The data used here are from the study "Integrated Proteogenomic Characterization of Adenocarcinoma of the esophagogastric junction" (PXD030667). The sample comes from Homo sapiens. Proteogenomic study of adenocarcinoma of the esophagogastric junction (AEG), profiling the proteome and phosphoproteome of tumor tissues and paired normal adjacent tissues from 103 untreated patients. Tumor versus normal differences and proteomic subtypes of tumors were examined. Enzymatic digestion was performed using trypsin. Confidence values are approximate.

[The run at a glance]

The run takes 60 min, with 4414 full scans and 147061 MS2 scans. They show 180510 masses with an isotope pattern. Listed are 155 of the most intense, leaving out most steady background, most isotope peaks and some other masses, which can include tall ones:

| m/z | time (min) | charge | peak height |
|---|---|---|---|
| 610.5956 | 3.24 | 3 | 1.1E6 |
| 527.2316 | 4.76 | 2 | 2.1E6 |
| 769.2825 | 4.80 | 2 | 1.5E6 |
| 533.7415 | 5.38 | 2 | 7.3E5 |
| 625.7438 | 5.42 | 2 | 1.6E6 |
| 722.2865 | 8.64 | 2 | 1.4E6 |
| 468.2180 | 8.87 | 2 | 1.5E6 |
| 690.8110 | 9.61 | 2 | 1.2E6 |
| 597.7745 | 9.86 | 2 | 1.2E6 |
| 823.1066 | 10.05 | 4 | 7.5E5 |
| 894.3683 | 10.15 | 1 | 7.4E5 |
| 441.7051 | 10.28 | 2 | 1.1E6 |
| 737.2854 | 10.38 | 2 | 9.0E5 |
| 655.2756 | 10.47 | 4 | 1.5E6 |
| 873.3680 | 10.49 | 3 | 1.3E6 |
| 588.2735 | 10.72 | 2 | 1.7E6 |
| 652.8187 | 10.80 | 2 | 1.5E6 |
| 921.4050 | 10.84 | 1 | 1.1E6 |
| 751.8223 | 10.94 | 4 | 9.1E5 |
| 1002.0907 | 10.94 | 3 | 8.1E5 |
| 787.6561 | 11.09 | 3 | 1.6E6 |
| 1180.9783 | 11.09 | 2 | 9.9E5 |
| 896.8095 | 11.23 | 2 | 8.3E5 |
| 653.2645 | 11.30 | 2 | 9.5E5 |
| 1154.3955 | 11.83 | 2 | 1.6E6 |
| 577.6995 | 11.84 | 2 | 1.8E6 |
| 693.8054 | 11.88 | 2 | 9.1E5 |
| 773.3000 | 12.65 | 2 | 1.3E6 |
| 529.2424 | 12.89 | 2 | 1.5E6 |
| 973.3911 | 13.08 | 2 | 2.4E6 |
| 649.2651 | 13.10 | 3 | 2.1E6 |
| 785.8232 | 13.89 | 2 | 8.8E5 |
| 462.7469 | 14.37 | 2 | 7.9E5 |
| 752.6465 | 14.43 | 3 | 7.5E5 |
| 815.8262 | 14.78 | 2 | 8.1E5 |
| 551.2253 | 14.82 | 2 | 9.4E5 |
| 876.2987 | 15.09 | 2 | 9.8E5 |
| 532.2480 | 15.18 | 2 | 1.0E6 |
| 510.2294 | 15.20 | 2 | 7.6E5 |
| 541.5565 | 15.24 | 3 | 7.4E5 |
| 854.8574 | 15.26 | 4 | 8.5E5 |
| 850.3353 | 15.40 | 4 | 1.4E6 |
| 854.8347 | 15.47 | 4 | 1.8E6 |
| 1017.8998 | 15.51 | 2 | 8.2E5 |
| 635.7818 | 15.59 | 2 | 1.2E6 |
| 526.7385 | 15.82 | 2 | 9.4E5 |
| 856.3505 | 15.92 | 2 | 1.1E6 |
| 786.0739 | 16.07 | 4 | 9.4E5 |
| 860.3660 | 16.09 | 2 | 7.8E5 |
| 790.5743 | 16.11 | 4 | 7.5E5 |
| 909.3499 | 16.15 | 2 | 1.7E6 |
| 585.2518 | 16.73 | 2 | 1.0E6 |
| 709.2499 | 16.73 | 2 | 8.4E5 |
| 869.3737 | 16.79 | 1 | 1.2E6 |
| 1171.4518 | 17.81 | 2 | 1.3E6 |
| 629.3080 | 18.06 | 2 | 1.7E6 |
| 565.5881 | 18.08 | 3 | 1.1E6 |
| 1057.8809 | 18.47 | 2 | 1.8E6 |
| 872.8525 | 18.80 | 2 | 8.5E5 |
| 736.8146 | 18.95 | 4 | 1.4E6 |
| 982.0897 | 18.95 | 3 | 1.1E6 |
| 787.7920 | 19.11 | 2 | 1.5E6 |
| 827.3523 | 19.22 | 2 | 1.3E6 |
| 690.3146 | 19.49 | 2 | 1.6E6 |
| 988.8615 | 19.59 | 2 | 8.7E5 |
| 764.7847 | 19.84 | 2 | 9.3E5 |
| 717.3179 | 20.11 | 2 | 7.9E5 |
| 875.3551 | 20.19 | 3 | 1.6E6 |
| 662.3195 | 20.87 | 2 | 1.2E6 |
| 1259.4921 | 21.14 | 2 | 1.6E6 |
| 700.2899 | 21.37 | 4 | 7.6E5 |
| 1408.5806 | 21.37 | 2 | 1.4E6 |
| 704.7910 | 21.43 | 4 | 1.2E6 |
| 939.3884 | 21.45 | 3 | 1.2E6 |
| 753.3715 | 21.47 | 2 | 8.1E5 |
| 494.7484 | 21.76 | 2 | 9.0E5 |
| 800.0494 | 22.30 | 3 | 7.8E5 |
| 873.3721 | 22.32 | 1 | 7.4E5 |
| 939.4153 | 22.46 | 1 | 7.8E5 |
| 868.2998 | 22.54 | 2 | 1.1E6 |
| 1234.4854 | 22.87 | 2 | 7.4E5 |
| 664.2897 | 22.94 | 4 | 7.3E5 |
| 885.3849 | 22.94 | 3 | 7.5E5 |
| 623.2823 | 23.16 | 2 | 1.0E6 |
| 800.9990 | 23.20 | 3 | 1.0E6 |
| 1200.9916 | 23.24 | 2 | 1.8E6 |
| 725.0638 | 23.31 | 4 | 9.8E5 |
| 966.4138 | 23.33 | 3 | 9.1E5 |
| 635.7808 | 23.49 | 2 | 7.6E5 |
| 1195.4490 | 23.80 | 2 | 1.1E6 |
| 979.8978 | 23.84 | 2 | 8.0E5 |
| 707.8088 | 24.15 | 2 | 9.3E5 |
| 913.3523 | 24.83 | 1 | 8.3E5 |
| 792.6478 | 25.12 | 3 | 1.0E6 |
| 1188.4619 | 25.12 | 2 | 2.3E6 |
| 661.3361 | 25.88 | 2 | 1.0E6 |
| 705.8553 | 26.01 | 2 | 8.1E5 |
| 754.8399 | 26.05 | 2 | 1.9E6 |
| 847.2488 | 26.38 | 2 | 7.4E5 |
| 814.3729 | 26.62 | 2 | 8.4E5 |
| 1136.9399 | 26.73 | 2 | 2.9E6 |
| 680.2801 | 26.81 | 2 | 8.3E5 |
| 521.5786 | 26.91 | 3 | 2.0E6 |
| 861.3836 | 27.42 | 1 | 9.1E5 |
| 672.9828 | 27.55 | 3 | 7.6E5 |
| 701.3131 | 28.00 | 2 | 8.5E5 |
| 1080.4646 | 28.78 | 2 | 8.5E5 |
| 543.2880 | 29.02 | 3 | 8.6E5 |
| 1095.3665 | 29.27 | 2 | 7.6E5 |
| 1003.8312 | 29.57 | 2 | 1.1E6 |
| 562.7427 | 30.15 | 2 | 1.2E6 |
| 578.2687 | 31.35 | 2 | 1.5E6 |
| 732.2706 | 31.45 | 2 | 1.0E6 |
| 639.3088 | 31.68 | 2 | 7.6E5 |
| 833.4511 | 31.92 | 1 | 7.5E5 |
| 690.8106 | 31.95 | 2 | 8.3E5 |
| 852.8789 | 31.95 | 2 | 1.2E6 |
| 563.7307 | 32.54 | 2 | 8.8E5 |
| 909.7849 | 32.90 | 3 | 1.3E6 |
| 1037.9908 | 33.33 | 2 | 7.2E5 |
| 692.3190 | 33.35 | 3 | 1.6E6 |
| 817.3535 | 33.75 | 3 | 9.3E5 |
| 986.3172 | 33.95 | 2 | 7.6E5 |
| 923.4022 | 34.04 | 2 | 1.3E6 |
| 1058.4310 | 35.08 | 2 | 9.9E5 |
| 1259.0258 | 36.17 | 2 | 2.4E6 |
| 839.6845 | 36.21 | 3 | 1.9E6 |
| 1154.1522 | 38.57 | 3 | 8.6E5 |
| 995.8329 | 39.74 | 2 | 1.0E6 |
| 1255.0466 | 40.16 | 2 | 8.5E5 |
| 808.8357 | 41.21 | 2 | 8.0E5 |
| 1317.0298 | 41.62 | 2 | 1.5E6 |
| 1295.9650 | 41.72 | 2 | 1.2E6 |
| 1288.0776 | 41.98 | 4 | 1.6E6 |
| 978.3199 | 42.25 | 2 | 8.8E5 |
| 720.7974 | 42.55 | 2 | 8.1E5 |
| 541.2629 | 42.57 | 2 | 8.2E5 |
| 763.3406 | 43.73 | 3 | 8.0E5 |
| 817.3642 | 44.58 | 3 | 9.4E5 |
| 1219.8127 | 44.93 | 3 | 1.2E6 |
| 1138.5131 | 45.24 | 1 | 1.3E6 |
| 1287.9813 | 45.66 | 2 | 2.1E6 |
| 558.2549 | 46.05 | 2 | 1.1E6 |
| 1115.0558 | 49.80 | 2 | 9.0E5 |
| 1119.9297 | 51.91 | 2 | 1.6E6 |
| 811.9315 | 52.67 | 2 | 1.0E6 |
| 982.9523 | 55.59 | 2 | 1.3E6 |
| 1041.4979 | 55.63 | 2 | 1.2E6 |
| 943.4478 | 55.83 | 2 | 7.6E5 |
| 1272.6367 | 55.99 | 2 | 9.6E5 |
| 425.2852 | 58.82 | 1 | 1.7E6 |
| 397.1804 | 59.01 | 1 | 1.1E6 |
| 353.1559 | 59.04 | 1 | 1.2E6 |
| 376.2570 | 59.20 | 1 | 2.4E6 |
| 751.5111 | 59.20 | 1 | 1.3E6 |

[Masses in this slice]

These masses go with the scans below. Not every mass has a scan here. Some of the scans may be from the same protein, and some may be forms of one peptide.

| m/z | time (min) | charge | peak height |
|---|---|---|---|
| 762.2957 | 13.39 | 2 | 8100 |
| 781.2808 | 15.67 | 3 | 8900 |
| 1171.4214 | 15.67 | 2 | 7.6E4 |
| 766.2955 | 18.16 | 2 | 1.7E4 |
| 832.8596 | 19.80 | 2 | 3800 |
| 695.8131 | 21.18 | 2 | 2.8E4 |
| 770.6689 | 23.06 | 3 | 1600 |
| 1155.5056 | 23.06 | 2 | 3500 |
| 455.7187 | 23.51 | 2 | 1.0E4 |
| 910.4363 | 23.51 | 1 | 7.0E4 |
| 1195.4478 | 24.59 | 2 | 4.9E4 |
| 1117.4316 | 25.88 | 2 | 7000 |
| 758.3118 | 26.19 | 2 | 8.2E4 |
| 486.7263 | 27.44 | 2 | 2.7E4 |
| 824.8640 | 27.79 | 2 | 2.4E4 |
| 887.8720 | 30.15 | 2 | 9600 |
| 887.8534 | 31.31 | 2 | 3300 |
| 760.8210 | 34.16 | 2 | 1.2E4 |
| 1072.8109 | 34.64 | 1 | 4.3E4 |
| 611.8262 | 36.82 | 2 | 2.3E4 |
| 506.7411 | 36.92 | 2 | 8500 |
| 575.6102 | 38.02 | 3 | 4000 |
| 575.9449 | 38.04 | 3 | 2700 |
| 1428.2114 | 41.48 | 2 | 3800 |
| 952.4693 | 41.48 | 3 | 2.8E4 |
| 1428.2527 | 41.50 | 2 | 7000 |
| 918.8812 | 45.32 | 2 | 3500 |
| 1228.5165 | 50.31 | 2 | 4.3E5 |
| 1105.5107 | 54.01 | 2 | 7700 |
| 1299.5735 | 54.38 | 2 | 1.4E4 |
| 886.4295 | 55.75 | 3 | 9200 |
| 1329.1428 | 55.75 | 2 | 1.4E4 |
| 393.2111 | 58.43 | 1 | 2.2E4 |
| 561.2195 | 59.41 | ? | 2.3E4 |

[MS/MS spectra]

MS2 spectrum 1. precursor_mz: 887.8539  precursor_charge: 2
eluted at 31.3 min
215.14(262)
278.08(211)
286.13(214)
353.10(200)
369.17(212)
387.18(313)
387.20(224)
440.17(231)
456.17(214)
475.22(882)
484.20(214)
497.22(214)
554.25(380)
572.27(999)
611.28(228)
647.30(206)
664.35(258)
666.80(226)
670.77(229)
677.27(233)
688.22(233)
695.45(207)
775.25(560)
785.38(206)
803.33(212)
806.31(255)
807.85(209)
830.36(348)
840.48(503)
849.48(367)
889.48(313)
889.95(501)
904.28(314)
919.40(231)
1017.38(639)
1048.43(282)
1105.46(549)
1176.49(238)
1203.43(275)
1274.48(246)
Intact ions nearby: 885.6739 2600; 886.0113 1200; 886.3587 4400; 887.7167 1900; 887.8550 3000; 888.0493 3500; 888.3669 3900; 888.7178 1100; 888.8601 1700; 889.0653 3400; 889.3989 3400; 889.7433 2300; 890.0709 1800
Peak labels: 688.22 is y6, 775.25 is y7, 904.28 is y8, 1017.38 is y9, 1203.43 is y11, 1274.48 is y12, 830.36 is y16(2+), 387.18 is b4, 572.27 is b6, 475.22 is y5-H3PO4, 677.27 is y7-H3PO4, 806.31 is y8-H3PO4, 919.40 is y9-H3PO4, 1048.43 is y10-H3PO4, 1105.46 is y11-H3PO4, 1176.49 is y12-H3PO4, 369.17 is b4-H2O, 484.20 is b5-NH3, 554.25 is b6-H2O, 611.28 is b7-H2O
Best hit: DGLTNAGELESDSGS(ph)DK - favoured; or DGLTNAGELESDS(ph)GSDK - outside chance
Source protein: Polycomb complex protein BMI-1 (BMI1, P35226)

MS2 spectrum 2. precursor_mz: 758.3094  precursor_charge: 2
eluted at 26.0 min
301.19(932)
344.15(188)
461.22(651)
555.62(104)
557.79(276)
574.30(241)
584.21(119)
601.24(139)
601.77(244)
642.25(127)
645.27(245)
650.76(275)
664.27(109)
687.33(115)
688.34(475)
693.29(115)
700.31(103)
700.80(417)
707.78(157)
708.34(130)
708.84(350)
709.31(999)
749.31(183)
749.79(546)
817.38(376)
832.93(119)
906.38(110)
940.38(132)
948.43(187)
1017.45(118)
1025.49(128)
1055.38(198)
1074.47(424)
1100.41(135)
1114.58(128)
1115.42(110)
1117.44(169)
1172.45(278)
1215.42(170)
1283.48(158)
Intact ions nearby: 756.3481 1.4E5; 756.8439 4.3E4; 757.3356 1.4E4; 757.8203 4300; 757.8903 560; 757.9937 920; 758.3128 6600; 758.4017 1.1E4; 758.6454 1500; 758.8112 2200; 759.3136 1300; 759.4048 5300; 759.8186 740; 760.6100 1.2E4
Peak labels: 301.19 is y3, 461.22 is y4, 574.30 is y5, 688.34 is y6, 817.38 is y7, 948.43 is y8, 1115.42 is y9, 1172.45 is y10, 650.76 is y11(2+), 707.78 is y12(2+), 344.15 is b3, 1055.38 is b9, 1215.42 is b10, 1017.45 is y9-H3PO4, 1074.47 is y10-H3PO4, 1283.48 is y11-NH3, 601.77 is y11-H3PO4(2+), 642.25 is y11-NH3(2+), 601.24 is b6-H3PO4, 1117.44 is b10-H3PO4, 709.31 is precursor-H3PO4(2+), 749.79 is precursor-NH3(2+)
Best hit: TNQGS(ph)MENLC(cam)PGK - secure
Source protein: Inositol hexakisphosphate and diphosphoinositol-pentakisphosphate kinase 1 (PPIP5K1, Q6PFW1)

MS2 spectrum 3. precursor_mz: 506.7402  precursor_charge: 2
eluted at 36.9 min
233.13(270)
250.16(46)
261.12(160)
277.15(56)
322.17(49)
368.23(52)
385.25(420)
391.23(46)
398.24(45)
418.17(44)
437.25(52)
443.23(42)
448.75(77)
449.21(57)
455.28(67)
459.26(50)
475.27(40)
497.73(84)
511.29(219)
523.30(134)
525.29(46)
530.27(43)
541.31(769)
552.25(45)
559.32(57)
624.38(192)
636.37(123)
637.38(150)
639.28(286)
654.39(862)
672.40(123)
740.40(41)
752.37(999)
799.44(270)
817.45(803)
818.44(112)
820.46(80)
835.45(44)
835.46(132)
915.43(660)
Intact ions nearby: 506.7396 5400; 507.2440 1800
Peak labels: 385.25 is y3, 552.25 is y4, 639.28 is y5, 752.37 is y6, 915.43 is y7, 261.12 is b2, 368.23 is y3-NH3, 541.31 is y5-H3PO4, 654.39 is y6-H3PO4, 817.45 is y7-H3PO4, 449.21 is y7-H2O(2+), 443.23 is b4-H2O, 530.27 is b5-H3PO4, 740.40 is b7-H3PO4, 233.13 is a2, 497.73 is precursor-H2O(2+)
Best hit: PYLSS(ph)PLR - probable
Source protein: E1A-binding protein p400 (EP400, Q96L91)

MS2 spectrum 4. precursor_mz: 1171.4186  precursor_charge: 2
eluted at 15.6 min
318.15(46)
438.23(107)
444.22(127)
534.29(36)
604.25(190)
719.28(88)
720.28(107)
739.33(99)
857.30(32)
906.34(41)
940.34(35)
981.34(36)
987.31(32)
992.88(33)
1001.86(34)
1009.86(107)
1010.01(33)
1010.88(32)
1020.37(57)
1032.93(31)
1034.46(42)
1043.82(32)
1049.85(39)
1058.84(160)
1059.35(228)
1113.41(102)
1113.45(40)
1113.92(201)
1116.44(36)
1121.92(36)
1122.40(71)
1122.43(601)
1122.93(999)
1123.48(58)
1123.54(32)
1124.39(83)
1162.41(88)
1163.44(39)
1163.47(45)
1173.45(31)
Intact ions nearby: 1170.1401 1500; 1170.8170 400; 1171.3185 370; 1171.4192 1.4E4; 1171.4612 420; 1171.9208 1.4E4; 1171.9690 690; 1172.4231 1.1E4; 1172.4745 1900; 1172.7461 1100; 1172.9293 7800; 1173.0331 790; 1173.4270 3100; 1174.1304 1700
Peak labels: 444.22 is y4, 604.25 is y5, 719.28 is y6, 1020.37 is y9, 1058.84 is y19(2+), 438.23 is b4, 739.33 is b7, 1009.86 is y19-H3PO4(2+), 1049.85 is y19-H2O(2+), 1122.43 is precursor-H3PO4(2+), 1162.41 is precursor-H2O(2+), 1059.35 is y19(2+) M+1, 1122.93 is precursor-H3PO4(2+) M+1
Best hit: PKPDGEDTS(ph)GEEDADDC(cam)PGDR - uncertain; or PKPDGEDT(ph)SGEEDADDC(cam)PGDR - outside chance
Source protein: E1A-binding protein p400 (EP400, Q96L91)

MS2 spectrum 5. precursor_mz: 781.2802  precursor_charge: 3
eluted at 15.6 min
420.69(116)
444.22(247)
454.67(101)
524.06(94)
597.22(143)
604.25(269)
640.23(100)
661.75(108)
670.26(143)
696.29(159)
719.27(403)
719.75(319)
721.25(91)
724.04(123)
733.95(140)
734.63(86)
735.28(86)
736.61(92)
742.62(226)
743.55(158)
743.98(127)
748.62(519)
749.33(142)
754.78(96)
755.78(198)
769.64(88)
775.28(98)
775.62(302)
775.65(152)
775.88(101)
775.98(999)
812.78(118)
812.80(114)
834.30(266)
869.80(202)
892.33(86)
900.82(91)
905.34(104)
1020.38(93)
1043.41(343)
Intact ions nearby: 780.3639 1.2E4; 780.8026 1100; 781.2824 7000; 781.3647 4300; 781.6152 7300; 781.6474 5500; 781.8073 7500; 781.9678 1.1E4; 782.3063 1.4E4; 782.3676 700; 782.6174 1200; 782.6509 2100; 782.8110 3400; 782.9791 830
Peak labels: 444.22 is y4, 604.25 is y5, 719.27 is y6, 834.30 is y7, 905.34 is y8, 1020.38 is y9, 420.69 is b8(2+), 597.22 is b11(2+), 661.75 is b12(2+), 754.78 is b14(2+), 869.80 is b16(2+), 670.26 is b13-H3PO4(2+), 900.82 is b17-H3PO4(2+), 748.62 is precursor-H3PO4(3+), 775.28 is precursor-H2O(3+), 775.62 is precursor-NH3(3+)
Best hit: PKPDGEDTS(ph)GEEDADDC(cam)PGDR - favoured; or PKPDGEDT(ph)SGEEDADDC(cam)PGDR - outside chance
Source protein: E1A-binding protein p400 (EP400, Q96L91)

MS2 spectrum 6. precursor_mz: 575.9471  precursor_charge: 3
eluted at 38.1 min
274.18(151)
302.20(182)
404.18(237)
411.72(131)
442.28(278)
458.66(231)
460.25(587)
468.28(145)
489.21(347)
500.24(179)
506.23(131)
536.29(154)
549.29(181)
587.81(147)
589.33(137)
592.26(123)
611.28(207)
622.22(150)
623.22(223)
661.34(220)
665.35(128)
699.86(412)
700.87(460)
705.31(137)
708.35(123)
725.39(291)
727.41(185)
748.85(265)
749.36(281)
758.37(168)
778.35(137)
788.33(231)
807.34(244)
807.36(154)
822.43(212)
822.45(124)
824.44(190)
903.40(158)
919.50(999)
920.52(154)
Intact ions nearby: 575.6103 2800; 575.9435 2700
Peak labels: 442.28 is y4, 725.39 is y7, 822.45 is y8, 411.72 is y8(2+), 919.50 is y9, 460.25 is y9(2+), 903.40 is b8, 788.33 is b7-H2O
Best hit: ALQTS(ph)PQPPEGPGLPR picked at isotope +1 - uncertain; or ALQT(ph)SPQPPEGPGLPR picked at isotope +1 - outside chance
Source protein: Inositol hexakisphosphate and diphosphoinositol-pentakisphosphate kinase 1 (PPIP5K1, Q6PFW1), if the peptide is right

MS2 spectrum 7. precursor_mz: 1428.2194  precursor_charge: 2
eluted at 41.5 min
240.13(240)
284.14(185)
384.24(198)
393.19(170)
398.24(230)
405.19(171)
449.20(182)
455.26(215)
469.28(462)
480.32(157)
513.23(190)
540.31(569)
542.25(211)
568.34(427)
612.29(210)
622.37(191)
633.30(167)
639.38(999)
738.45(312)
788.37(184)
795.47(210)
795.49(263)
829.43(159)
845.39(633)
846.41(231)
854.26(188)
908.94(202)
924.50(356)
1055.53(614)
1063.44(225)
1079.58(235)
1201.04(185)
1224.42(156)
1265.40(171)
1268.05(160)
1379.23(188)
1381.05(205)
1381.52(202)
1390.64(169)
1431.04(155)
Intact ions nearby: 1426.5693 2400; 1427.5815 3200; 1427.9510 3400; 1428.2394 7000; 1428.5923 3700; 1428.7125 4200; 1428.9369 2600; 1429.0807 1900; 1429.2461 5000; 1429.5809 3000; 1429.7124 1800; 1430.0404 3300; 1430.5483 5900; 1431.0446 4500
Peak labels: 405.19 is y3, 788.37 is y7, 845.39 is y8, 1055.53 is y10, 1390.64 is y13, 455.26 is b5, 568.34 is b6, 639.38 is b7, 738.45 is b8, 795.47 is b9, 924.50 is b10, 908.94 is y18-H2O(2+), 1379.23 is precursor-H3PO4(2+)
Best hit: VAVNALAVGEPGTASKPAS(ph)PIGGPTQEEK - favoured; or VAVNALAVGEPGTAS(ph)KPASPIGGPTQEEK - outside chance
Source protein: E1A-binding protein p400 (EP400, Q96L91)

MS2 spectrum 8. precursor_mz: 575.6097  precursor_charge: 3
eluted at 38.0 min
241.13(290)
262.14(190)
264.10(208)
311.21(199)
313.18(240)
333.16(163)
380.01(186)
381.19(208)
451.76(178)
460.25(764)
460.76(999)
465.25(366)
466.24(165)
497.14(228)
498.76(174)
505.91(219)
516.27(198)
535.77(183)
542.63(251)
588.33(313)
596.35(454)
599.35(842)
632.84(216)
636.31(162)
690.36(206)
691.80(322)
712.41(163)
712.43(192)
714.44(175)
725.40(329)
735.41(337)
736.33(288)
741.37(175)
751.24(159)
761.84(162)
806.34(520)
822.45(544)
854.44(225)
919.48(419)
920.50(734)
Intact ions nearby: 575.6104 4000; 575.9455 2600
Peak labels: 596.35 is y6, 725.40 is y7, 822.45 is y8, 919.48 is y9, 460.25 is y9(2+), 313.18 is b3, 806.34 is b7, 761.84 is y14-H2O(2+)
Best hit: ALQTS(ph)PQPPEGPGLPR - favoured; or ALQT(ph)SPQPPEGPGLPR - outside chance
Source protein: Inositol hexakisphosphate and diphosphoinositol-pentakisphosphate kinase 1 (PPIP5K1, Q6PFW1)

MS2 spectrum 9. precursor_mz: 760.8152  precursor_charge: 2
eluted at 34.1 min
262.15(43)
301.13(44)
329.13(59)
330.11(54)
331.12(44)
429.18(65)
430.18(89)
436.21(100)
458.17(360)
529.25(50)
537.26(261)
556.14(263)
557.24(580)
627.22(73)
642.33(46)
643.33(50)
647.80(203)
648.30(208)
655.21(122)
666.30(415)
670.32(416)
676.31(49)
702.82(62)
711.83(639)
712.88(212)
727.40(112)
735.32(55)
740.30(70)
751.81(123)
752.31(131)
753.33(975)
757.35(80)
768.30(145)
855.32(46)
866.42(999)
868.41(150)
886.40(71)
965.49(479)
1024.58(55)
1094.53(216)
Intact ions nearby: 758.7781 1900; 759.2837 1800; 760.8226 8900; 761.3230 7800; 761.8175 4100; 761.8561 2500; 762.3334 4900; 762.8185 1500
Peak labels: 262.15 is y2, 436.21 is y4, 537.26 is y5, 666.30 is y6, 753.33 is y7, 866.42 is y8, 965.49 is y9, 1094.53 is y10, 556.14 is b5, 655.21 is b6, 768.30 is b7, 855.32 is b8, 648.30 is y6-H2O, 735.32 is y7-H2O, 647.80 is y12-H3PO4(2+), 676.31 is y13-H3PO4(2+), 329.13 is b4-H3PO4, 458.17 is b5-H3PO4, 557.24 is b6-H3PO4, 670.32 is b7-H3PO4, 757.35 is b8-H3PO4, 886.40 is b9-H3PO4, 627.22 is a6, 740.30 is a7, 711.83 is precursor-H3PO4(2+), 751.81 is precursor-H2O(2+), 752.31 is precursor-NH3(2+)
Best hit: AGS(ph)MEVLSETSSSR - secure
Source protein: Inositol hexakisphosphate and diphosphoinositol-pentakisphosphate kinase 1 (PPIP5K1, Q6PFW1)

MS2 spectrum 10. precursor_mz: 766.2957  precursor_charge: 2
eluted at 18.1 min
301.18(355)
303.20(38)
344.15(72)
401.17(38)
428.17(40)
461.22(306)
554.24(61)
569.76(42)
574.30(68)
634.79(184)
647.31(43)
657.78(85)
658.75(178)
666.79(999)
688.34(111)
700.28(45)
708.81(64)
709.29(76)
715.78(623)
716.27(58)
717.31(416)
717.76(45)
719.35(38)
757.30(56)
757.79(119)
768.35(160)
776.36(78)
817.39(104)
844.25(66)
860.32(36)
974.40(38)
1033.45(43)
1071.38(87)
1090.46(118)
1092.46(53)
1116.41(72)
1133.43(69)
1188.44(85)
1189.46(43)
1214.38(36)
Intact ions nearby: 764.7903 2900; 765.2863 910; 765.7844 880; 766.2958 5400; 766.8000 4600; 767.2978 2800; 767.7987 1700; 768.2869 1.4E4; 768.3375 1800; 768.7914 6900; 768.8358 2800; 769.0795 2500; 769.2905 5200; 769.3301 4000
Relative to scan 2, this peptide measures about 15.97 Da heavier. The peaks in common include scan 2's b3, y3, y4, y5, y6 and y7. Moved by the same mass, divided by the ion's charge: that scan's b9 to 1071.38, y10 to 1188.44, y11(2+) to 658.75, y12(2+) to 715.78.
Peak labels: 301.18 is y3, 461.22 is y4, 574.30 is y5, 688.34 is y6, 817.39 is y7, 1188.44 is y10, 658.75 is y11(2+), 715.78 is y12(2+), 344.15 is b3, 401.17 is b4, 844.25 is b7, 1071.38 is b9, 1033.45 is y9-H3PO4, 1090.46 is y10-H3PO4, 666.79 is y12-H3PO4(2+), 860.32 is b8-H3PO4, 1133.43 is b10-H3PO4, 1214.38 is b10-NH3, 717.31 is precursor-H3PO4(2+), 757.30 is precursor-H2O(2+), 757.79 is precursor-NH3(2+)
Best hit: TNQGS(ph)M(ox)ENLC(cam)PGK - secure
Source protein: Inositol hexakisphosphate and diphosphoinositol-pentakisphosphate kinase 1 (PPIP5K1, Q6PFW1)

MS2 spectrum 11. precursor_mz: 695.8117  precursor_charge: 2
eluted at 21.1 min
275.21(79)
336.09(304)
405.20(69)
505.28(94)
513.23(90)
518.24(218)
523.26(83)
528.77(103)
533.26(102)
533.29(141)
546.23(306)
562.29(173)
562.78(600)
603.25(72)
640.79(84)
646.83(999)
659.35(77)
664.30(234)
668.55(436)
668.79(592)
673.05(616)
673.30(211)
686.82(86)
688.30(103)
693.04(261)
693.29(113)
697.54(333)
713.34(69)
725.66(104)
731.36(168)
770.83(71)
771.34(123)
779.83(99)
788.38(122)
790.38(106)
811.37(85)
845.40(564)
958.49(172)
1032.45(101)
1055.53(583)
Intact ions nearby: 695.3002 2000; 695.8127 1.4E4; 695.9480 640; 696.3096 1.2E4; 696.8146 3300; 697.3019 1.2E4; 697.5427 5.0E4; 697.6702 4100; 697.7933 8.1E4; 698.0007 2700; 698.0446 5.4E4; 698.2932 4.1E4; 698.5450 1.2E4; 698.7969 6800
Peak labels: 405.20 is y3, 533.26 is y4, 731.36 is y6, 788.38 is y7, 845.40 is y8, 958.49 is y9, 1055.53 is y10, 336.09 is b3, 546.23 is b5, 603.25 is b6, 713.34 is y6-H2O, 771.34 is y7-NH3, 562.78 is y11-H3PO4(2+), 505.28 is b6-H3PO4, 562.29 is b7-H3PO4, 659.35 is b8-H3PO4, 518.24 is a5, 646.83 is precursor-H3PO4(2+), 686.82 is precursor-H2O(2+)
Best hit: PAS(ph)PIGGPTQEEK - secure
Source protein: E1A-binding protein p400 (EP400, Q96L91)

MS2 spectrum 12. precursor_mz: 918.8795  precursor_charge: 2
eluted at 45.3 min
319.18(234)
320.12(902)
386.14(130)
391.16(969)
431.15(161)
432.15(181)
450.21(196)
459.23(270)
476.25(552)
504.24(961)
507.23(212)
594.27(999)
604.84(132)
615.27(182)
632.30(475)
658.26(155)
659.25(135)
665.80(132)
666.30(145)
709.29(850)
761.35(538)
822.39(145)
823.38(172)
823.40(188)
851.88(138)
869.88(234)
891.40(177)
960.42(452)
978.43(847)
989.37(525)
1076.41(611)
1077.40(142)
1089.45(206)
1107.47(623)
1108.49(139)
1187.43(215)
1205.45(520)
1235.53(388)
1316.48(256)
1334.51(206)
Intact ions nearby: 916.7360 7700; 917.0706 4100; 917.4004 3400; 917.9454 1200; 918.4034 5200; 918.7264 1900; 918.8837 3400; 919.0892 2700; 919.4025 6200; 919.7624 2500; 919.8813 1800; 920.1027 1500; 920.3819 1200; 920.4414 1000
Peak labels: 319.18 is y3, 450.21 is y4, 507.23 is y5, 594.27 is y6, 709.29 is y7, 989.37 is y9, 1076.41 is y10, 1205.45 is y11, 320.12 is b3, 391.16 is b4, 504.24 is b5, 632.30 is b6, 761.35 is b7, 891.40 is y9-H3PO4, 978.43 is y10-H3PO4, 1107.47 is y11-H3PO4, 1187.43 is y11-H2O, 1235.53 is y12-H3PO4, 1316.48 is y12-NH3, 615.27 is b6-NH3, 476.25 is a5, 869.88 is precursor-H3PO4(2+)
Best hit: GFDALQESS(ph)LDSGMSGR - secure
Source protein: E1A-binding protein p400 (EP400, Q96L91)

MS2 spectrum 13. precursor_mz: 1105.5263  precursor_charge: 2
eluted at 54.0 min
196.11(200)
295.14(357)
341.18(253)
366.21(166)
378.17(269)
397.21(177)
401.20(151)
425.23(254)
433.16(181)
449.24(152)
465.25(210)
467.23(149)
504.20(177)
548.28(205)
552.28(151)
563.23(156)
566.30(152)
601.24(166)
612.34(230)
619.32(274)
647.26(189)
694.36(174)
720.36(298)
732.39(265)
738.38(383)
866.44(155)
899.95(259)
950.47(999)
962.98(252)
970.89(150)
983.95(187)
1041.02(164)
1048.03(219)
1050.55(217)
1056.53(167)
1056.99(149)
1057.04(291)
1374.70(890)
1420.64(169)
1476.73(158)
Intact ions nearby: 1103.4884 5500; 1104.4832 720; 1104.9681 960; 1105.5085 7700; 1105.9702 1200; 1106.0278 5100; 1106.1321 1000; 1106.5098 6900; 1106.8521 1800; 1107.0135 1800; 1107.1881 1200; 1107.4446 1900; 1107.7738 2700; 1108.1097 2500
Peak labels: 732.39 is y7, 950.47 is y9, 1374.70 is y13, 465.25 is b6-H2O, 566.30 is b7-H2O, 738.38 is b9-H3PO4, 1056.53 is precursor-H3PO4(2+), 1057.04 is precursor-H3PO4(2+) M+1
Best hit: AVGSPATAT(ph)PDLVSMATTQGVR - outside chance; or AVGS(ph)PATATPDLVSMATTQGVR - outside chance
Source protein: E1A-binding protein p400 (EP400, Q96L91), if the peptide is right

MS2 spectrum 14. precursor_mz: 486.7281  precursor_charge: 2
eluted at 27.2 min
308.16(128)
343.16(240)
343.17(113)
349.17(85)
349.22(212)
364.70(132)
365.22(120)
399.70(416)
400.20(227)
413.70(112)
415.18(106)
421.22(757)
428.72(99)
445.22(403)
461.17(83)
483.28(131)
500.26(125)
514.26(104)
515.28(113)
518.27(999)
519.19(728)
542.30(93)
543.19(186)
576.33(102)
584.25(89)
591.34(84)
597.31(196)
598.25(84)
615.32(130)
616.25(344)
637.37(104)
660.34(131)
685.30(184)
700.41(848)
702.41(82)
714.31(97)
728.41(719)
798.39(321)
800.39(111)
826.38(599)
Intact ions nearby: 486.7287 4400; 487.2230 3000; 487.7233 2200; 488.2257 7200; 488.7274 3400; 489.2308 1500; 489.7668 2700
Peak labels: 519.19 is b4, 616.25 is b5, 826.38 is b7, 413.70 is b7(2+), 660.34 is y6-H3PO4, 421.22 is b4-H3PO4, 518.27 is b5-H3PO4, 615.32 is b6-H3PO4, 308.16 is b6-H3PO4(2+), 728.41 is b7-H3PO4, 364.70 is b7-H3PO4(2+), 798.39 is a7
Best hit: TLHS(ph)PPLQ - probable; or T(ph)LHSPPLQ - outside chance
Source protein: Inositol hexakisphosphate and diphosphoinositol-pentakisphosphate kinase 1 (PPIP5K1, Q6PFW1)

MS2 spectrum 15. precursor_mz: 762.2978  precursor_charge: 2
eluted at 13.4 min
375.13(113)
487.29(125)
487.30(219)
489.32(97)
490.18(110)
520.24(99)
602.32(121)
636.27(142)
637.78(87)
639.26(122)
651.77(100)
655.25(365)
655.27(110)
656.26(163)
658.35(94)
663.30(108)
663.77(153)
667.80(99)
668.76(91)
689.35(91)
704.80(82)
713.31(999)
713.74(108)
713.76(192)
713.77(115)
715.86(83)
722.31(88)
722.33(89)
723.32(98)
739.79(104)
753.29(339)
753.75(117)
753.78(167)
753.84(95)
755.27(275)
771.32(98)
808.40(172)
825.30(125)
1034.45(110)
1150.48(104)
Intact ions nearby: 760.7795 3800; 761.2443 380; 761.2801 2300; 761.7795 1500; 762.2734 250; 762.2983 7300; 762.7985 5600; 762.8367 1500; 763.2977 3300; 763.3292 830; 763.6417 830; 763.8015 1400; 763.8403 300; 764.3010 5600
Peak labels: 487.30 is y4, 602.32 is y5, 1034.45 is y8, 655.25 is y10(2+), 375.13 is b3, 755.27 is b6, 808.40 is y7-H3PO4, 663.77 is y11-H3PO4(2+), 713.31 is precursor-H3PO4(2+), 753.29 is precursor-H2O(2+), 753.78 is precursor-NH3(2+)
Best hit: VDC(cam)DQHS(ph)DIAQR - secure
Source protein: Endoplasmic reticulum resident protein 44 (ERP44, Q9BS26)

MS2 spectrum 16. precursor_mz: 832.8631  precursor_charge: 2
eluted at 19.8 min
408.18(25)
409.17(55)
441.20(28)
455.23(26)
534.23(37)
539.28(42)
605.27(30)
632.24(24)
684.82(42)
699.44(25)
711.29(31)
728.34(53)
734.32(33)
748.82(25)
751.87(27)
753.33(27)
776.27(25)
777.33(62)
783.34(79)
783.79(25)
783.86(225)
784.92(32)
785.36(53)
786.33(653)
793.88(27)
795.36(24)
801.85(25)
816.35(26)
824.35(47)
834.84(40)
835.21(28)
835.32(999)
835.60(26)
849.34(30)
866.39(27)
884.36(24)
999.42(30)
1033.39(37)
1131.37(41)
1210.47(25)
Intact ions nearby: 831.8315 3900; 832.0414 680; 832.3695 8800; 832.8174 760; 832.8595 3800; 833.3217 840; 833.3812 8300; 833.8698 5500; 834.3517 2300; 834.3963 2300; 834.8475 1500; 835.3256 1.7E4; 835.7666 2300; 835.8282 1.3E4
Peak labels: 753.33 is y7, 999.42 is b9, 783.86 is precursor-H3PO4(2+), 824.35 is precursor-NH3(2+)
Best hit: KAGS(ph)M(ox)EVLSETSSSR - outside chance
Source protein: Inositol hexakisphosphate and diphosphoinositol-pentakisphosphate kinase 1 (PPIP5K1, Q6PFW1), if the peptide is right

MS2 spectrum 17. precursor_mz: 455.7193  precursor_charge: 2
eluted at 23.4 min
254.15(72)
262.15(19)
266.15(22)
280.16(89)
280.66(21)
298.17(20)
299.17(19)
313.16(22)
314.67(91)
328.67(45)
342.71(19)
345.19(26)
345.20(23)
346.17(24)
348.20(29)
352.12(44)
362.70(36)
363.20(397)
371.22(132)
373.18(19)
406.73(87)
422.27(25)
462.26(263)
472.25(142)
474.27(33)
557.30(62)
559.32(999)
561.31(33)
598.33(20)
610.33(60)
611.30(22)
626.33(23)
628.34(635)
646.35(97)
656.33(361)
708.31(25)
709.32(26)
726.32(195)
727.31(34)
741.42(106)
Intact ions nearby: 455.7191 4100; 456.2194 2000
Peak labels: 262.15 is y2, 363.20 is y3, 462.26 is y4, 559.32 is y5, 726.32 is y6, 352.12 is b3, 345.19 is y3-H2O, 346.17 is y3-NH3, 628.34 is y6-H3PO4, 708.31 is y6-H2O, 314.67 is y6-H3PO4(2+), 741.42 is y7-H3PO4, 371.22 is y7-H3PO4(2+), 254.15 is b3-H3PO4, 406.73 is precursor-H3PO4(2+)
Best hit: ALS(ph)PVTSR - secure
Source protein: E1A-binding protein p400 (EP400, Q96L91)

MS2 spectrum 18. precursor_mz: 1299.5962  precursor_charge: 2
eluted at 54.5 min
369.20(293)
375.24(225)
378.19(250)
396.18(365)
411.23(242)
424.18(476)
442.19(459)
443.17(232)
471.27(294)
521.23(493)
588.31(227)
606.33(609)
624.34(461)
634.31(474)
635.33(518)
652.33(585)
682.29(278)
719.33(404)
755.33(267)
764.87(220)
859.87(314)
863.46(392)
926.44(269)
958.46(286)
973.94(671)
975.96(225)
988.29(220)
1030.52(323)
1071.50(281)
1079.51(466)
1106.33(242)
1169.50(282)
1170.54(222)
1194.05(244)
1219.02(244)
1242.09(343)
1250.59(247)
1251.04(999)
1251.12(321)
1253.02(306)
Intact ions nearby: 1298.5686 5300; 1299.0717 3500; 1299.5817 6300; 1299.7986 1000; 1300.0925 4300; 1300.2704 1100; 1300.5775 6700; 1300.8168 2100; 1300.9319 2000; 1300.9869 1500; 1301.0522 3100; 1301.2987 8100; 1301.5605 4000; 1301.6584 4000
Peak labels: 471.27 is y4, 973.94 is y17(2+), 442.19 is b4, 652.33 is b6, 859.87 is y15-H2O(2+), 424.18 is b4-H2O, 521.23 is b5-H2O, 634.31 is b6-H2O, 624.34 is a6, 1250.59 is precursor-H3PO4(2+)
Best hit: EPSQPLPLPSEGS(ph)LEDEELPAQR - uncertain; or EPSQPLPLPS(ph)EGSLEDEELPAQR - outside chance
Source protein: E3 ubiquitin-protein ligase SMURF1 (SMURF1, Q9HCE7), if the peptide is right

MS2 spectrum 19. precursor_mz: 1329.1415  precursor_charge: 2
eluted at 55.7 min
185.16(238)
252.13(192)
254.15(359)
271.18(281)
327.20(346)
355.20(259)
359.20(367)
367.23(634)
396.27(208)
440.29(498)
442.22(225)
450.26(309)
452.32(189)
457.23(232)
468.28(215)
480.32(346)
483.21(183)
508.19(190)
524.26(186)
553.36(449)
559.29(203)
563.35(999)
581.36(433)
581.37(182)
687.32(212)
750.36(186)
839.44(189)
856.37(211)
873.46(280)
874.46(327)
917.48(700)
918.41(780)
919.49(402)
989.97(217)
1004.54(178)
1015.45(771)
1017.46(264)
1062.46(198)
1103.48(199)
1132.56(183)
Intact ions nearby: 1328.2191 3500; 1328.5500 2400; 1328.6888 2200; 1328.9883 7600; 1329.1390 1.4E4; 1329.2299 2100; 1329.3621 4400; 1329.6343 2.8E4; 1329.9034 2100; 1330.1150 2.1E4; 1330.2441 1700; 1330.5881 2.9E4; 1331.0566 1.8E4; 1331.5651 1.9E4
Peak labels: 359.20 is y3, 918.41 is y8, 1015.45 is y9, 355.20 is b4, 468.28 is b5, 581.36 is b6, 508.19 is y4-H2O, 917.48 is y9-H3PO4, 1004.54 is y10-H3PO4, 989.97 is y22-H3PO4(2+), 450.26 is b5-H2O, 563.35 is b6-H2O, 327.20 is a4, 440.29 is a5, 553.36 is a6, 254.15 is int(PGV), 367.23 is int(PGVL)
Best hit: TPGVLLPGAGGAAGFGMTSPPPPTS(ph)PSR - probable; or TPGVLLPGAGGAAGFGMTSPPPPT(ph)SPSR - outside chance
Source protein: E1A-binding protein p400 (EP400, Q96L91) (or a close relative)

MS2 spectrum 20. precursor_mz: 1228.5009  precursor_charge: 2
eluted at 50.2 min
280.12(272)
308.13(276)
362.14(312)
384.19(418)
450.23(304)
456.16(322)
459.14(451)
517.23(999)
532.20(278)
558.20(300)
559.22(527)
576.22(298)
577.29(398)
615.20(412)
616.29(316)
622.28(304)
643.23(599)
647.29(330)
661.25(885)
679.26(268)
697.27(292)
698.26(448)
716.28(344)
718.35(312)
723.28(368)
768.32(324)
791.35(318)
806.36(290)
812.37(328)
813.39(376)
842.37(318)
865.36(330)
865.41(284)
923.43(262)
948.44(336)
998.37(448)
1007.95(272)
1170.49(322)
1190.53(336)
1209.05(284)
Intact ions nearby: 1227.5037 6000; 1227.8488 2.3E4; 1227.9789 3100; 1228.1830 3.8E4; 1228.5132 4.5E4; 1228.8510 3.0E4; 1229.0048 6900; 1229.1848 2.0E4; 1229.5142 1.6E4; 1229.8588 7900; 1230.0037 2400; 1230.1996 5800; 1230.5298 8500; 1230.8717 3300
Peak labels: 615.20 is y5, 697.27 is b6, 768.32 is b7, 865.36 is b8, 517.23 is y5-H3PO4, 616.29 is y6-H3PO4, 362.14 is b3-H2O, 679.26 is b6-H2O
Best hit: DTYSTEAPLGEGTEQYVNS(ph)ISD - uncertain; or DTYSTEAPLGEGTEQYVNSIS(ph)D - outside chance
Source protein: Sentrin-specific protease 6 (SENP6, Q9GZR1), if the peptide is right

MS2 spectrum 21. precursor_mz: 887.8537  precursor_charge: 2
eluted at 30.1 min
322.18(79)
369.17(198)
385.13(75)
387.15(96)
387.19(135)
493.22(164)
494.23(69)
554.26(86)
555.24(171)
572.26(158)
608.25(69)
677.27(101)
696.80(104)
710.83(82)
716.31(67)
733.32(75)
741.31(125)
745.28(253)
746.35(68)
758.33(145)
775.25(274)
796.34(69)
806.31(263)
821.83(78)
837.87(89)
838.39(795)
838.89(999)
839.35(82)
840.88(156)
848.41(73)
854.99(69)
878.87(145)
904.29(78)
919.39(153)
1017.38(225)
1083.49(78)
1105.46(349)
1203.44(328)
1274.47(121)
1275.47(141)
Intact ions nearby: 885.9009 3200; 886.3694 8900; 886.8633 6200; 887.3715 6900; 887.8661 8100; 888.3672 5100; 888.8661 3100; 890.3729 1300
Peak labels: 493.22 is y5, 608.25 is y6, 775.25 is y7, 904.29 is y8, 1017.38 is y9, 1203.44 is y11, 1274.47 is y12, 745.28 is y14(2+), 387.19 is b4, 572.26 is b6, 758.33 is b8, 677.27 is y7-H3PO4, 806.31 is y8-H3PO4, 919.39 is y9-H3PO4, 1105.46 is y11-H3PO4, 821.83 is y16-NH3(2+), 369.17 is b4-H2O, 554.26 is b6-H2O, 555.24 is b6-NH3, 1275.47 is y12 M+1
Best hit: DGLTNAGELES(ph)DSGSDK - probable
Source protein: Polycomb complex protein BMI-1 (BMI1, P35226)

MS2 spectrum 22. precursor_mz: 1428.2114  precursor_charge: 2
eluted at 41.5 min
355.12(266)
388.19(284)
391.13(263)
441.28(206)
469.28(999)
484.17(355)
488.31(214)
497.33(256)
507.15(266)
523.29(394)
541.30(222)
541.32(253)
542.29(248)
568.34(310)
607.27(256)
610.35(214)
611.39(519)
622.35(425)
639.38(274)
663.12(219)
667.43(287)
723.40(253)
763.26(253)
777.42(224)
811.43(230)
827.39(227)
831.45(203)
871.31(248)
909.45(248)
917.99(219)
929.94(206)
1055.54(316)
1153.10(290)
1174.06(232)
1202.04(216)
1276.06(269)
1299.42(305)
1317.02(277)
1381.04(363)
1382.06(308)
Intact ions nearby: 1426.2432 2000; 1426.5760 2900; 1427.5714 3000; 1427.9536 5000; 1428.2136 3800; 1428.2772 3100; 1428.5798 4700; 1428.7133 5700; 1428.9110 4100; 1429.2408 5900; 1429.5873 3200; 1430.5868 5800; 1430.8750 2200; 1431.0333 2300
Peak labels: 1055.54 is y10, 568.34 is b6, 639.38 is b7, 827.39 is y8-H2O, 622.35 is b7-NH3, 1153.10 is b25-H2O(2+), 611.39 is a7
Best hit: VAVNALAVGEPGTASKPAS(ph)PIGGPTQEEK - uncertain; or VAVNALAVGEPGTASKPASPIGGPT(ph)QEEK - outside chance; or VAVNALAVGEPGTAS(ph)KPASPIGGPTQEEK - outside chance
Source protein: E1A-binding protein p400 (EP400, Q96L91), if the peptide is right

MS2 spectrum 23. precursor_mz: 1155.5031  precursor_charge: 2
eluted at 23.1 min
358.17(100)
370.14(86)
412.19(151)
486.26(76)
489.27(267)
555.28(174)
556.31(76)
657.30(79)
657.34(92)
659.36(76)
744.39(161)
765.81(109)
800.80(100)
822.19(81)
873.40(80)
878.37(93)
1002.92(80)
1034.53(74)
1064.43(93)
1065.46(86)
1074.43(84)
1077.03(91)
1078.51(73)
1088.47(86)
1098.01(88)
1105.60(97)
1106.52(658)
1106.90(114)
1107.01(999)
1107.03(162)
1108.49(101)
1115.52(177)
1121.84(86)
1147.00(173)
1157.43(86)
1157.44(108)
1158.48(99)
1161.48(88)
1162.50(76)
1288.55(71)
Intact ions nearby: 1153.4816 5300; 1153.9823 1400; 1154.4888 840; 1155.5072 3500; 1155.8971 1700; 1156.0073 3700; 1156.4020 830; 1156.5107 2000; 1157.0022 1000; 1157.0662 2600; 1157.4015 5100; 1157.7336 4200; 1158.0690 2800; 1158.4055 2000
Peak labels: 489.27 is y5, 657.34 is y7, 744.39 is y8, 486.26 is b4, 878.37 is b7, 1161.48 is b10, 555.28 is b5-H3PO4, 1106.52 is precursor-H3PO4(2+), 1147.00 is precursor-NH3(2+), 1107.01 is precursor-H3PO4(2+) M+1
Best hit: RESIS(ph)PQPADSAC(cam)SSPAPSTGK - probable
Source protein: Sentrin-specific protease 6 (SENP6, Q9GZR1)

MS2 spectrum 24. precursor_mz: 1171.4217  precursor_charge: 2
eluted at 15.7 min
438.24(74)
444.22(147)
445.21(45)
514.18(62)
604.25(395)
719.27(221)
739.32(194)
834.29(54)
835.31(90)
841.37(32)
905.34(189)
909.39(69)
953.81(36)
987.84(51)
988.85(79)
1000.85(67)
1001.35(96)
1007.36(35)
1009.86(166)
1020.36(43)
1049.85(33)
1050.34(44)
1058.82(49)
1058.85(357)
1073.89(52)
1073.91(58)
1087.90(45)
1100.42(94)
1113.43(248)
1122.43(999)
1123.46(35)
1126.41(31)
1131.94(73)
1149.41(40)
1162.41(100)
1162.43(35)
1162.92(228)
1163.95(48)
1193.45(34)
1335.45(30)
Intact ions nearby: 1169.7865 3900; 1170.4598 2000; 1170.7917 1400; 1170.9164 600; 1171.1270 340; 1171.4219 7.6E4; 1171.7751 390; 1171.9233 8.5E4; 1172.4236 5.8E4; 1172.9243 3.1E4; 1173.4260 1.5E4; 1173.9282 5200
Peak labels: 444.22 is y4, 604.25 is y5, 719.27 is y6, 834.29 is y7, 905.34 is y8, 1020.36 is y9, 1149.41 is y10, 1335.45 is y12, 1058.85 is y19(2+), 438.24 is b4, 739.32 is b7, 1007.36 is b9, 1193.45 is b11, 1009.86 is y19-H3PO4(2+), 1049.85 is y19-H2O(2+), 1050.34 is y19-NH3(2+), 1073.91 is y20-H3PO4(2+), 909.39 is b9-H3PO4, 1122.43 is precursor-H3PO4(2+), 1162.41 is precursor-H2O(2+), 1162.92 is precursor-NH3(2+), 514.18 is int(PDGED)
Best hit: PKPDGEDTS(ph)GEEDADDC(cam)PGDR - favoured; or PKPDGEDT(ph)SGEEDADDC(cam)PGDR - outside chance
Source protein: E1A-binding protein p400 (EP400, Q96L91)

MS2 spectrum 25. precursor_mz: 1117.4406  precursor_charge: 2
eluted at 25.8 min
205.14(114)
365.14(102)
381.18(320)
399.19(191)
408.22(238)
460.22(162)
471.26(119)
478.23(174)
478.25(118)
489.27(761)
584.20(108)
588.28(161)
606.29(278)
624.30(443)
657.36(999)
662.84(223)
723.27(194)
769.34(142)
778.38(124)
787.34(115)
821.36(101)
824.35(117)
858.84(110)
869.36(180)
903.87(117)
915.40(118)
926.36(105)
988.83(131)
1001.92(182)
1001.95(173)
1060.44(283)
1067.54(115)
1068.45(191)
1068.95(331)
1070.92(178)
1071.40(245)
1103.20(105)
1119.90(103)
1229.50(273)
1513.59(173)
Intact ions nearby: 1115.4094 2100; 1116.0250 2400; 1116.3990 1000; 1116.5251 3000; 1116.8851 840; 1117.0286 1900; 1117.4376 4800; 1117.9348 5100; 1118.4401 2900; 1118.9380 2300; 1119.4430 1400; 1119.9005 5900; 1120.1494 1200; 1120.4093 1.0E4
Peak labels: 489.27 is y5, 657.36 is y7, 824.35 is y8, 1071.40 is y10, 1229.50 is y12, 869.36 is y17(2+), 471.26 is y5-H2O, 903.87 is y18-H3PO4(2+), 399.19 is b4-H3PO4, 624.30 is b6-H3PO4, 1068.45 is precursor-H3PO4(2+), 1068.95 is precursor-H3PO4(2+) M+1
Best hit: ESIS(ph)PQPADSAC(cam)SS(ph)PAPSTGK - probable
Source protein: Sentrin-specific protease 6 (SENP6, Q9GZR1)

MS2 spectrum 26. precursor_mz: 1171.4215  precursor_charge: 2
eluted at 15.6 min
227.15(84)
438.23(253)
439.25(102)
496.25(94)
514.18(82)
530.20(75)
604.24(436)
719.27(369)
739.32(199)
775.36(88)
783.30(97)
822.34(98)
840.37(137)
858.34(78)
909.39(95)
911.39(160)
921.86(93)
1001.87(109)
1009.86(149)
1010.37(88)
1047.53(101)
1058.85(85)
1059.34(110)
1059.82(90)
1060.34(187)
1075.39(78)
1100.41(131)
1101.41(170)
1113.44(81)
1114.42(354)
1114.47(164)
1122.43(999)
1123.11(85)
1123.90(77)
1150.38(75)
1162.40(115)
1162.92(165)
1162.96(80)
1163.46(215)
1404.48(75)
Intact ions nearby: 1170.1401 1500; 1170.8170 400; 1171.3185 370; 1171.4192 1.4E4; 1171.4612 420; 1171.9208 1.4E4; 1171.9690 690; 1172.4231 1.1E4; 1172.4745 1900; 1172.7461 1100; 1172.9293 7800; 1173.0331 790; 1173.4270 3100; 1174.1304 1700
Peak labels: 604.24 is y5, 719.27 is y6, 1058.85 is y19(2+), 438.23 is b4, 739.32 is b7, 840.37 is b8, 1404.48 is y13-H3PO4, 1009.86 is y19-H3PO4(2+), 822.34 is b8-H2O, 909.39 is b9-H3PO4, 1122.43 is precursor-H3PO4(2+), 1162.40 is precursor-H2O(2+)
Best hit: PKPDGEDTS(ph)GEEDADDC(cam)PGDR - probable
Source protein: E1A-binding protein p400 (EP400, Q96L91)

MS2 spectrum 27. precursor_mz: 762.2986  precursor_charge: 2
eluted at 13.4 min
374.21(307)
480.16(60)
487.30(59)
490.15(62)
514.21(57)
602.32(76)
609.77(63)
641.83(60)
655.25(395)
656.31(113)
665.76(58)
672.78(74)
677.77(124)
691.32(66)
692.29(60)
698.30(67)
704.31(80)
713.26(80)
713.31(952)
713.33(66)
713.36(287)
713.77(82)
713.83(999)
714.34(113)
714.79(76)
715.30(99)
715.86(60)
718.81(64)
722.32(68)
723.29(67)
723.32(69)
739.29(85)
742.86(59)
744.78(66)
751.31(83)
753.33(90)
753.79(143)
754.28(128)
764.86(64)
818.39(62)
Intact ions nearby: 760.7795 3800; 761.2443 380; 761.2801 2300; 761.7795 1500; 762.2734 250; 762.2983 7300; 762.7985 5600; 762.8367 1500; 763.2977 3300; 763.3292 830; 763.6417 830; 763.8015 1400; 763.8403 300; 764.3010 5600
Same precursor as scan 15 and at about the same time. The peaks in common include that scan's y4, y5 and y10(2+).
Peak labels: 374.21 is y3, 487.30 is y4, 602.32 is y5, 655.25 is y10(2+), 490.15 is b4, 751.31 is y6-H2O, 713.31 is precursor-H3PO4(2+), 753.79 is precursor-NH3(2+)
Best hit: VDC(cam)DQHS(ph)DIAQR - probable
Source protein: Endoplasmic reticulum resident protein 44 (ERP44, Q9BS26)

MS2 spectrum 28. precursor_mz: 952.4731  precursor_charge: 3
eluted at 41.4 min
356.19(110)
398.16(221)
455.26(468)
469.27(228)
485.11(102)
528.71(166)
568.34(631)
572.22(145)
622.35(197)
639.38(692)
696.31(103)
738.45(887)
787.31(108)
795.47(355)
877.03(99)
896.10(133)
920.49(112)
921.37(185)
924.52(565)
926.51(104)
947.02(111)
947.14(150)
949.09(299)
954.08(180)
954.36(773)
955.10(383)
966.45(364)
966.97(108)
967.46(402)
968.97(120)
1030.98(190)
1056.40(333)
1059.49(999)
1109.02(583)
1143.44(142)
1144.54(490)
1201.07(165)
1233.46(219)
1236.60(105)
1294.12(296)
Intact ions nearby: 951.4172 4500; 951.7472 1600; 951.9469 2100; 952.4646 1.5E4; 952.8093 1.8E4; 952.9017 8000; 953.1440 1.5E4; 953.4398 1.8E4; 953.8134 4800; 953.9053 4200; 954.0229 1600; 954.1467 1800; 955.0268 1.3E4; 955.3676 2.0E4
Peak labels: 966.45 is y19(2+), 1030.98 is y20(2+), 1059.49 is y21(2+), 1109.02 is y22(2+), 1144.54 is y23(2+), 1201.07 is y24(2+), 1236.60 is y25(2+), 455.26 is b5, 568.34 is b6, 639.38 is b7, 738.45 is b8, 795.47 is b9, 924.52 is b10, 622.35 is b7-NH3, 356.19 is int(AVNA)
Best hit: VAVNALAVGEPGTASKPAS(ph)PIGGPTQEEK - favoured; or VAVNALAVGEPGTASKPASPIGGPT(ph)QEEK - outside chance; or VAVNALAVGEPGTAS(ph)KPASPIGGPTQEEK - outside chance
Source protein: E1A-binding protein p400 (EP400, Q96L91)

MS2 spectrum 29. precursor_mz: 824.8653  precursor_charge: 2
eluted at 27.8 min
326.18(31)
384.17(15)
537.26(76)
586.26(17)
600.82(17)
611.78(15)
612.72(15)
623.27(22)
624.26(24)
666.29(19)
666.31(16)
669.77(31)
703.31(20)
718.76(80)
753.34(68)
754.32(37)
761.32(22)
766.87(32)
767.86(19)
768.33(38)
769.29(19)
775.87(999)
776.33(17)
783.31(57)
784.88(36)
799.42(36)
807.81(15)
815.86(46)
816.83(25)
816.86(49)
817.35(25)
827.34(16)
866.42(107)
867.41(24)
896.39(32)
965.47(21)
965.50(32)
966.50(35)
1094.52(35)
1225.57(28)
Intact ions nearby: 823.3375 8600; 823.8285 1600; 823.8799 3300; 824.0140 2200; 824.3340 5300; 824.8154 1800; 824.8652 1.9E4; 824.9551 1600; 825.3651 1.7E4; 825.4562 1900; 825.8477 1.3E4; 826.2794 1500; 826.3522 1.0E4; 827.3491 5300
Compared with scan 9, this peptide measures about 128.10 Da heavier. Recurring here: scan 9's y5, y6, y7, y8, y9 and y10. Shifted by that mass: that scan's b6 to 783.31 (b7 here), b7 to 896.39 (b8 here).
Peak labels: 537.26 is y5, 666.31 is y6, 753.34 is y7, 866.42 is y8, 965.50 is y9, 1094.52 is y10, 1225.57 is y11, 783.31 is b7, 896.39 is b8, 326.18 is b4-H3PO4, 586.26 is b6-H3PO4, 775.87 is precursor-H3PO4(2+), 815.86 is precursor-H2O(2+), 966.50 is y9 M+1
Best hit: KAGS(ph)MEVLSETSSSR - secure
Source protein: Inositol hexakisphosphate and diphosphoinositol-pentakisphosphate kinase 1 (PPIP5K1, Q6PFW1)

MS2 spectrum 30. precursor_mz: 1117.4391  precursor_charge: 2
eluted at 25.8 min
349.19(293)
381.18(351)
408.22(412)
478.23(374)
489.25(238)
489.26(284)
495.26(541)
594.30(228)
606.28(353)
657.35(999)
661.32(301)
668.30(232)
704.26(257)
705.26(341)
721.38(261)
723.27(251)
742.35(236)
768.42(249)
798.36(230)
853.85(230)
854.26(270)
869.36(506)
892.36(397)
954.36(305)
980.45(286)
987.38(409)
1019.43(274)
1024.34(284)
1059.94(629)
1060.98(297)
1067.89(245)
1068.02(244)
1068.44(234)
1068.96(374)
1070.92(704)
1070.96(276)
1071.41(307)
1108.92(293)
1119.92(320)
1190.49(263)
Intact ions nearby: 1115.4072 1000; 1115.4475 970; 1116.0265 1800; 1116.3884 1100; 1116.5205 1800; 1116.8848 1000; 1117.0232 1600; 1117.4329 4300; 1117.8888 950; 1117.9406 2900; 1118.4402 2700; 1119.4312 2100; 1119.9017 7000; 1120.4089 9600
Peak labels: 489.26 is y5, 657.35 is y7, 1071.41 is y10, 869.36 is y17(2+), 704.26 is b6-H2O, 705.26 is b6-NH3, 987.38 is b9-H2O, 1068.44 is precursor-H3PO4(2+), 1108.92 is precursor-NH3(2+)
Best hit: ESIS(ph)PQPADSAC(cam)SS(ph)PAPSTGK - outside chance; or ES(ph)ISPQPADSAC(cam)SS(ph)PAPSTGK - outside chance; or ESIS(ph)PQPADSAC(cam)S(ph)SPAPSTGK - outside chance
Source protein: Sentrin-specific protease 6 (SENP6, Q9GZR1), if the peptide is right

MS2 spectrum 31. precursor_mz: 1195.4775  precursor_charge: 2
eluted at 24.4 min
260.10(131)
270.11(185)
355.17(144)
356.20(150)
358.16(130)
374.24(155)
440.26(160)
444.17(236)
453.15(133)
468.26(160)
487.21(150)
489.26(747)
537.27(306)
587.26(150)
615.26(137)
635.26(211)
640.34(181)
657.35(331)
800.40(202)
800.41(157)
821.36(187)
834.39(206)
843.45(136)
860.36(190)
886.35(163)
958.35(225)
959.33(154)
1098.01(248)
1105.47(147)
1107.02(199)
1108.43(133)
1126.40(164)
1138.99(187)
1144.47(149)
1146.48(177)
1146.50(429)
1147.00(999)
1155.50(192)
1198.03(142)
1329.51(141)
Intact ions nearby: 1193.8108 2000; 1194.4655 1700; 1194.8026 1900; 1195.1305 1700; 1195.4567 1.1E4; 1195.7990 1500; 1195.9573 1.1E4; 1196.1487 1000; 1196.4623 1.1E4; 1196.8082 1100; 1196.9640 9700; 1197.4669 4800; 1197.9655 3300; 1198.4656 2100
Peak labels: 489.26 is y5, 657.35 is y7, 453.15 is b3, 958.35 is b7, 640.34 is y7-NH3, 355.17 is b3-H3PO4, 468.26 is b4-H3PO4, 635.26 is b5-H3PO4, 860.36 is b7-H3PO4, 1108.43 is b9-H2O, 1146.50 is precursor-H3PO4(2+), 1147.00 is precursor-H3PO4(2+) M+1
Best hit: RES(ph)IS(ph)PQPADSAC(cam)SSPAPSTGK - probable
Source protein: Sentrin-specific protease 6 (SENP6, Q9GZR1)

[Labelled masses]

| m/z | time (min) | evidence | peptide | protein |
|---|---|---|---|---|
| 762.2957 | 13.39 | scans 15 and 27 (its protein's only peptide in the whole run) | VDC(cam)DQHS(ph)DIAQR | ERP44 (rests on one peptide) |
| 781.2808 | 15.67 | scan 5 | PKPDGEDTS(ph)GEEDADDC(cam)PGDR (site uncertain) | EP400 |
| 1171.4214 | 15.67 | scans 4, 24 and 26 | PKPDGEDTS(ph)GEEDADDC(cam)PGDR | EP400 |
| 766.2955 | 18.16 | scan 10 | TNQGS(ph)M(ox)ENLC(cam)PGK | PPIP5K1 |
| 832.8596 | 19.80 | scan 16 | KAGS(ph)M(ox)EVLSETSSSR (only a guess) | PPIP5K1, if the peptide is right |
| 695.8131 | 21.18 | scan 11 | PAS(ph)PIGGPTQEEK | EP400 |
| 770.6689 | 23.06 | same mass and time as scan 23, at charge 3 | RESIS(ph)PQPADSAC(cam)SSPAPSTGK | SENP6 |
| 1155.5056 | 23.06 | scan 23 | RESIS(ph)PQPADSAC(cam)SSPAPSTGK | SENP6 |
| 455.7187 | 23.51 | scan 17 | ALS(ph)PVTSR | EP400 |
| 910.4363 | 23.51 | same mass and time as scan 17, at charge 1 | ALS(ph)PVTSR | EP400 |
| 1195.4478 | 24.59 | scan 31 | RES(ph)IS(ph)PQPADSAC(cam)SSPAPSTGK | SENP6 |
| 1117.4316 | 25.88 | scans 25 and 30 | ESIS(ph)PQPADSAC(cam)SS(ph)PAPSTGK | SENP6 |
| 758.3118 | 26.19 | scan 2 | TNQGS(ph)MENLC(cam)PGK | PPIP5K1 |
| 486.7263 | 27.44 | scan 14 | TLHS(ph)PPLQ (site uncertain) | PPIP5K1 |
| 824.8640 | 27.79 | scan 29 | KAGS(ph)MEVLSETSSSR | PPIP5K1 |
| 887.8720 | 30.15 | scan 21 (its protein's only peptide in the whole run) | DGLTNAGELES(ph)DSGSDK | BMI1 (rests on one peptide) |
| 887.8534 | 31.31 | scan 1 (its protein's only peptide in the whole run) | DGLTNAGELESDSGS(ph)DK (site uncertain) | BMI1 (rests on one peptide) |
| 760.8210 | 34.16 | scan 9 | AGS(ph)MEVLSETSSSR | PPIP5K1 |
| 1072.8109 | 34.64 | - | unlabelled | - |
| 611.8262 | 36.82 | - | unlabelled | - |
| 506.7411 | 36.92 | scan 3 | PYLSS(ph)PLR | EP400 |
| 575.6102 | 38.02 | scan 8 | ALQTS(ph)PQPPEGPGLPR (site uncertain) | PPIP5K1 |
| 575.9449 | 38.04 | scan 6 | ALQTS(ph)PQPPEGPGLPR picked at isotope +1 (only a guess) | PPIP5K1, if the peptide is right |
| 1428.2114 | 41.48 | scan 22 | VAVNALAVGEPGTASKPAS(ph)PIGGPTQEEK (only a guess) | EP400, if the peptide is right |
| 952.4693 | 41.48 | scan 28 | VAVNALAVGEPGTASKPAS(ph)PIGGPTQEEK (site uncertain) | EP400 |
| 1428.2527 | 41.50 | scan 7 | VAVNALAVGEPGTASKPAS(ph)PIGGPTQEEK (site uncertain) | EP400 |
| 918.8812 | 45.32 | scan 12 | GFDALQESS(ph)LDSGMSGR | EP400 |
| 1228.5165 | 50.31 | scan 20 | DTYSTEAPLGEGTEQYVNS(ph)ISD (uncertain) | SENP6, if the peptide is right |
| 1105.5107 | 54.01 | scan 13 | AVGSPATAT(ph)PDLVSMATTQGVR (only a guess) | EP400, if the peptide is right |
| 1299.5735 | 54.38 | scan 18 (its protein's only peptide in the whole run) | EPSQPLPLPSEGS(ph)LEDEELPAQR (only a guess) | SMURF1, if the peptide is right (rests on one peptide) |
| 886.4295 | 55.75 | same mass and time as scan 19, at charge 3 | TPGVLLPGAGGAAGFGMTSPPPPTS(ph)PSR (site uncertain) | EP400 (or a close relative) |
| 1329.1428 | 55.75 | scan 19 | TPGVLLPGAGGAAGFGMTSPPPPTS(ph)PSR (site uncertain) | EP400 (or a close relative) |
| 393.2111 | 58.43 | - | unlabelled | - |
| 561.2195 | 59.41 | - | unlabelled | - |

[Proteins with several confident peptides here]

- Scans 2, 8, 9, 10, 14 and 29: 5 peptides of Inositol hexakisphosphate and diphosphoinositol-pentakisphosphate kinase 1 (PPIP5K1, Q6PFW1). These scans cover residues 940-952, 960-975, 984-998 and 1149-1156 of its 1433 residues. Scans 6 and 16 may belong here too.
- Scans 3, 4, 5, 7, 11, 12, 17, 19, 24, 26 and 28: 7 peptides of E1A-binding protein p400 (EP400, Q96L91). These scans cover residues 297-324, 734-741, 920-936, 1003-1023, 1272-1279 and 1714-1742 of its 3159 residues. 1 of the peptides could also come from a close relative. Scans 13 and 22 may belong here too.
- Scans 23, 25 and 31: 2 peptides of Sentrin-specific protease 6 (SENP6, Q9GZR1). These scans cover residues 348-369 of its 1112 residues. Scans 20 and 30 may belong here too.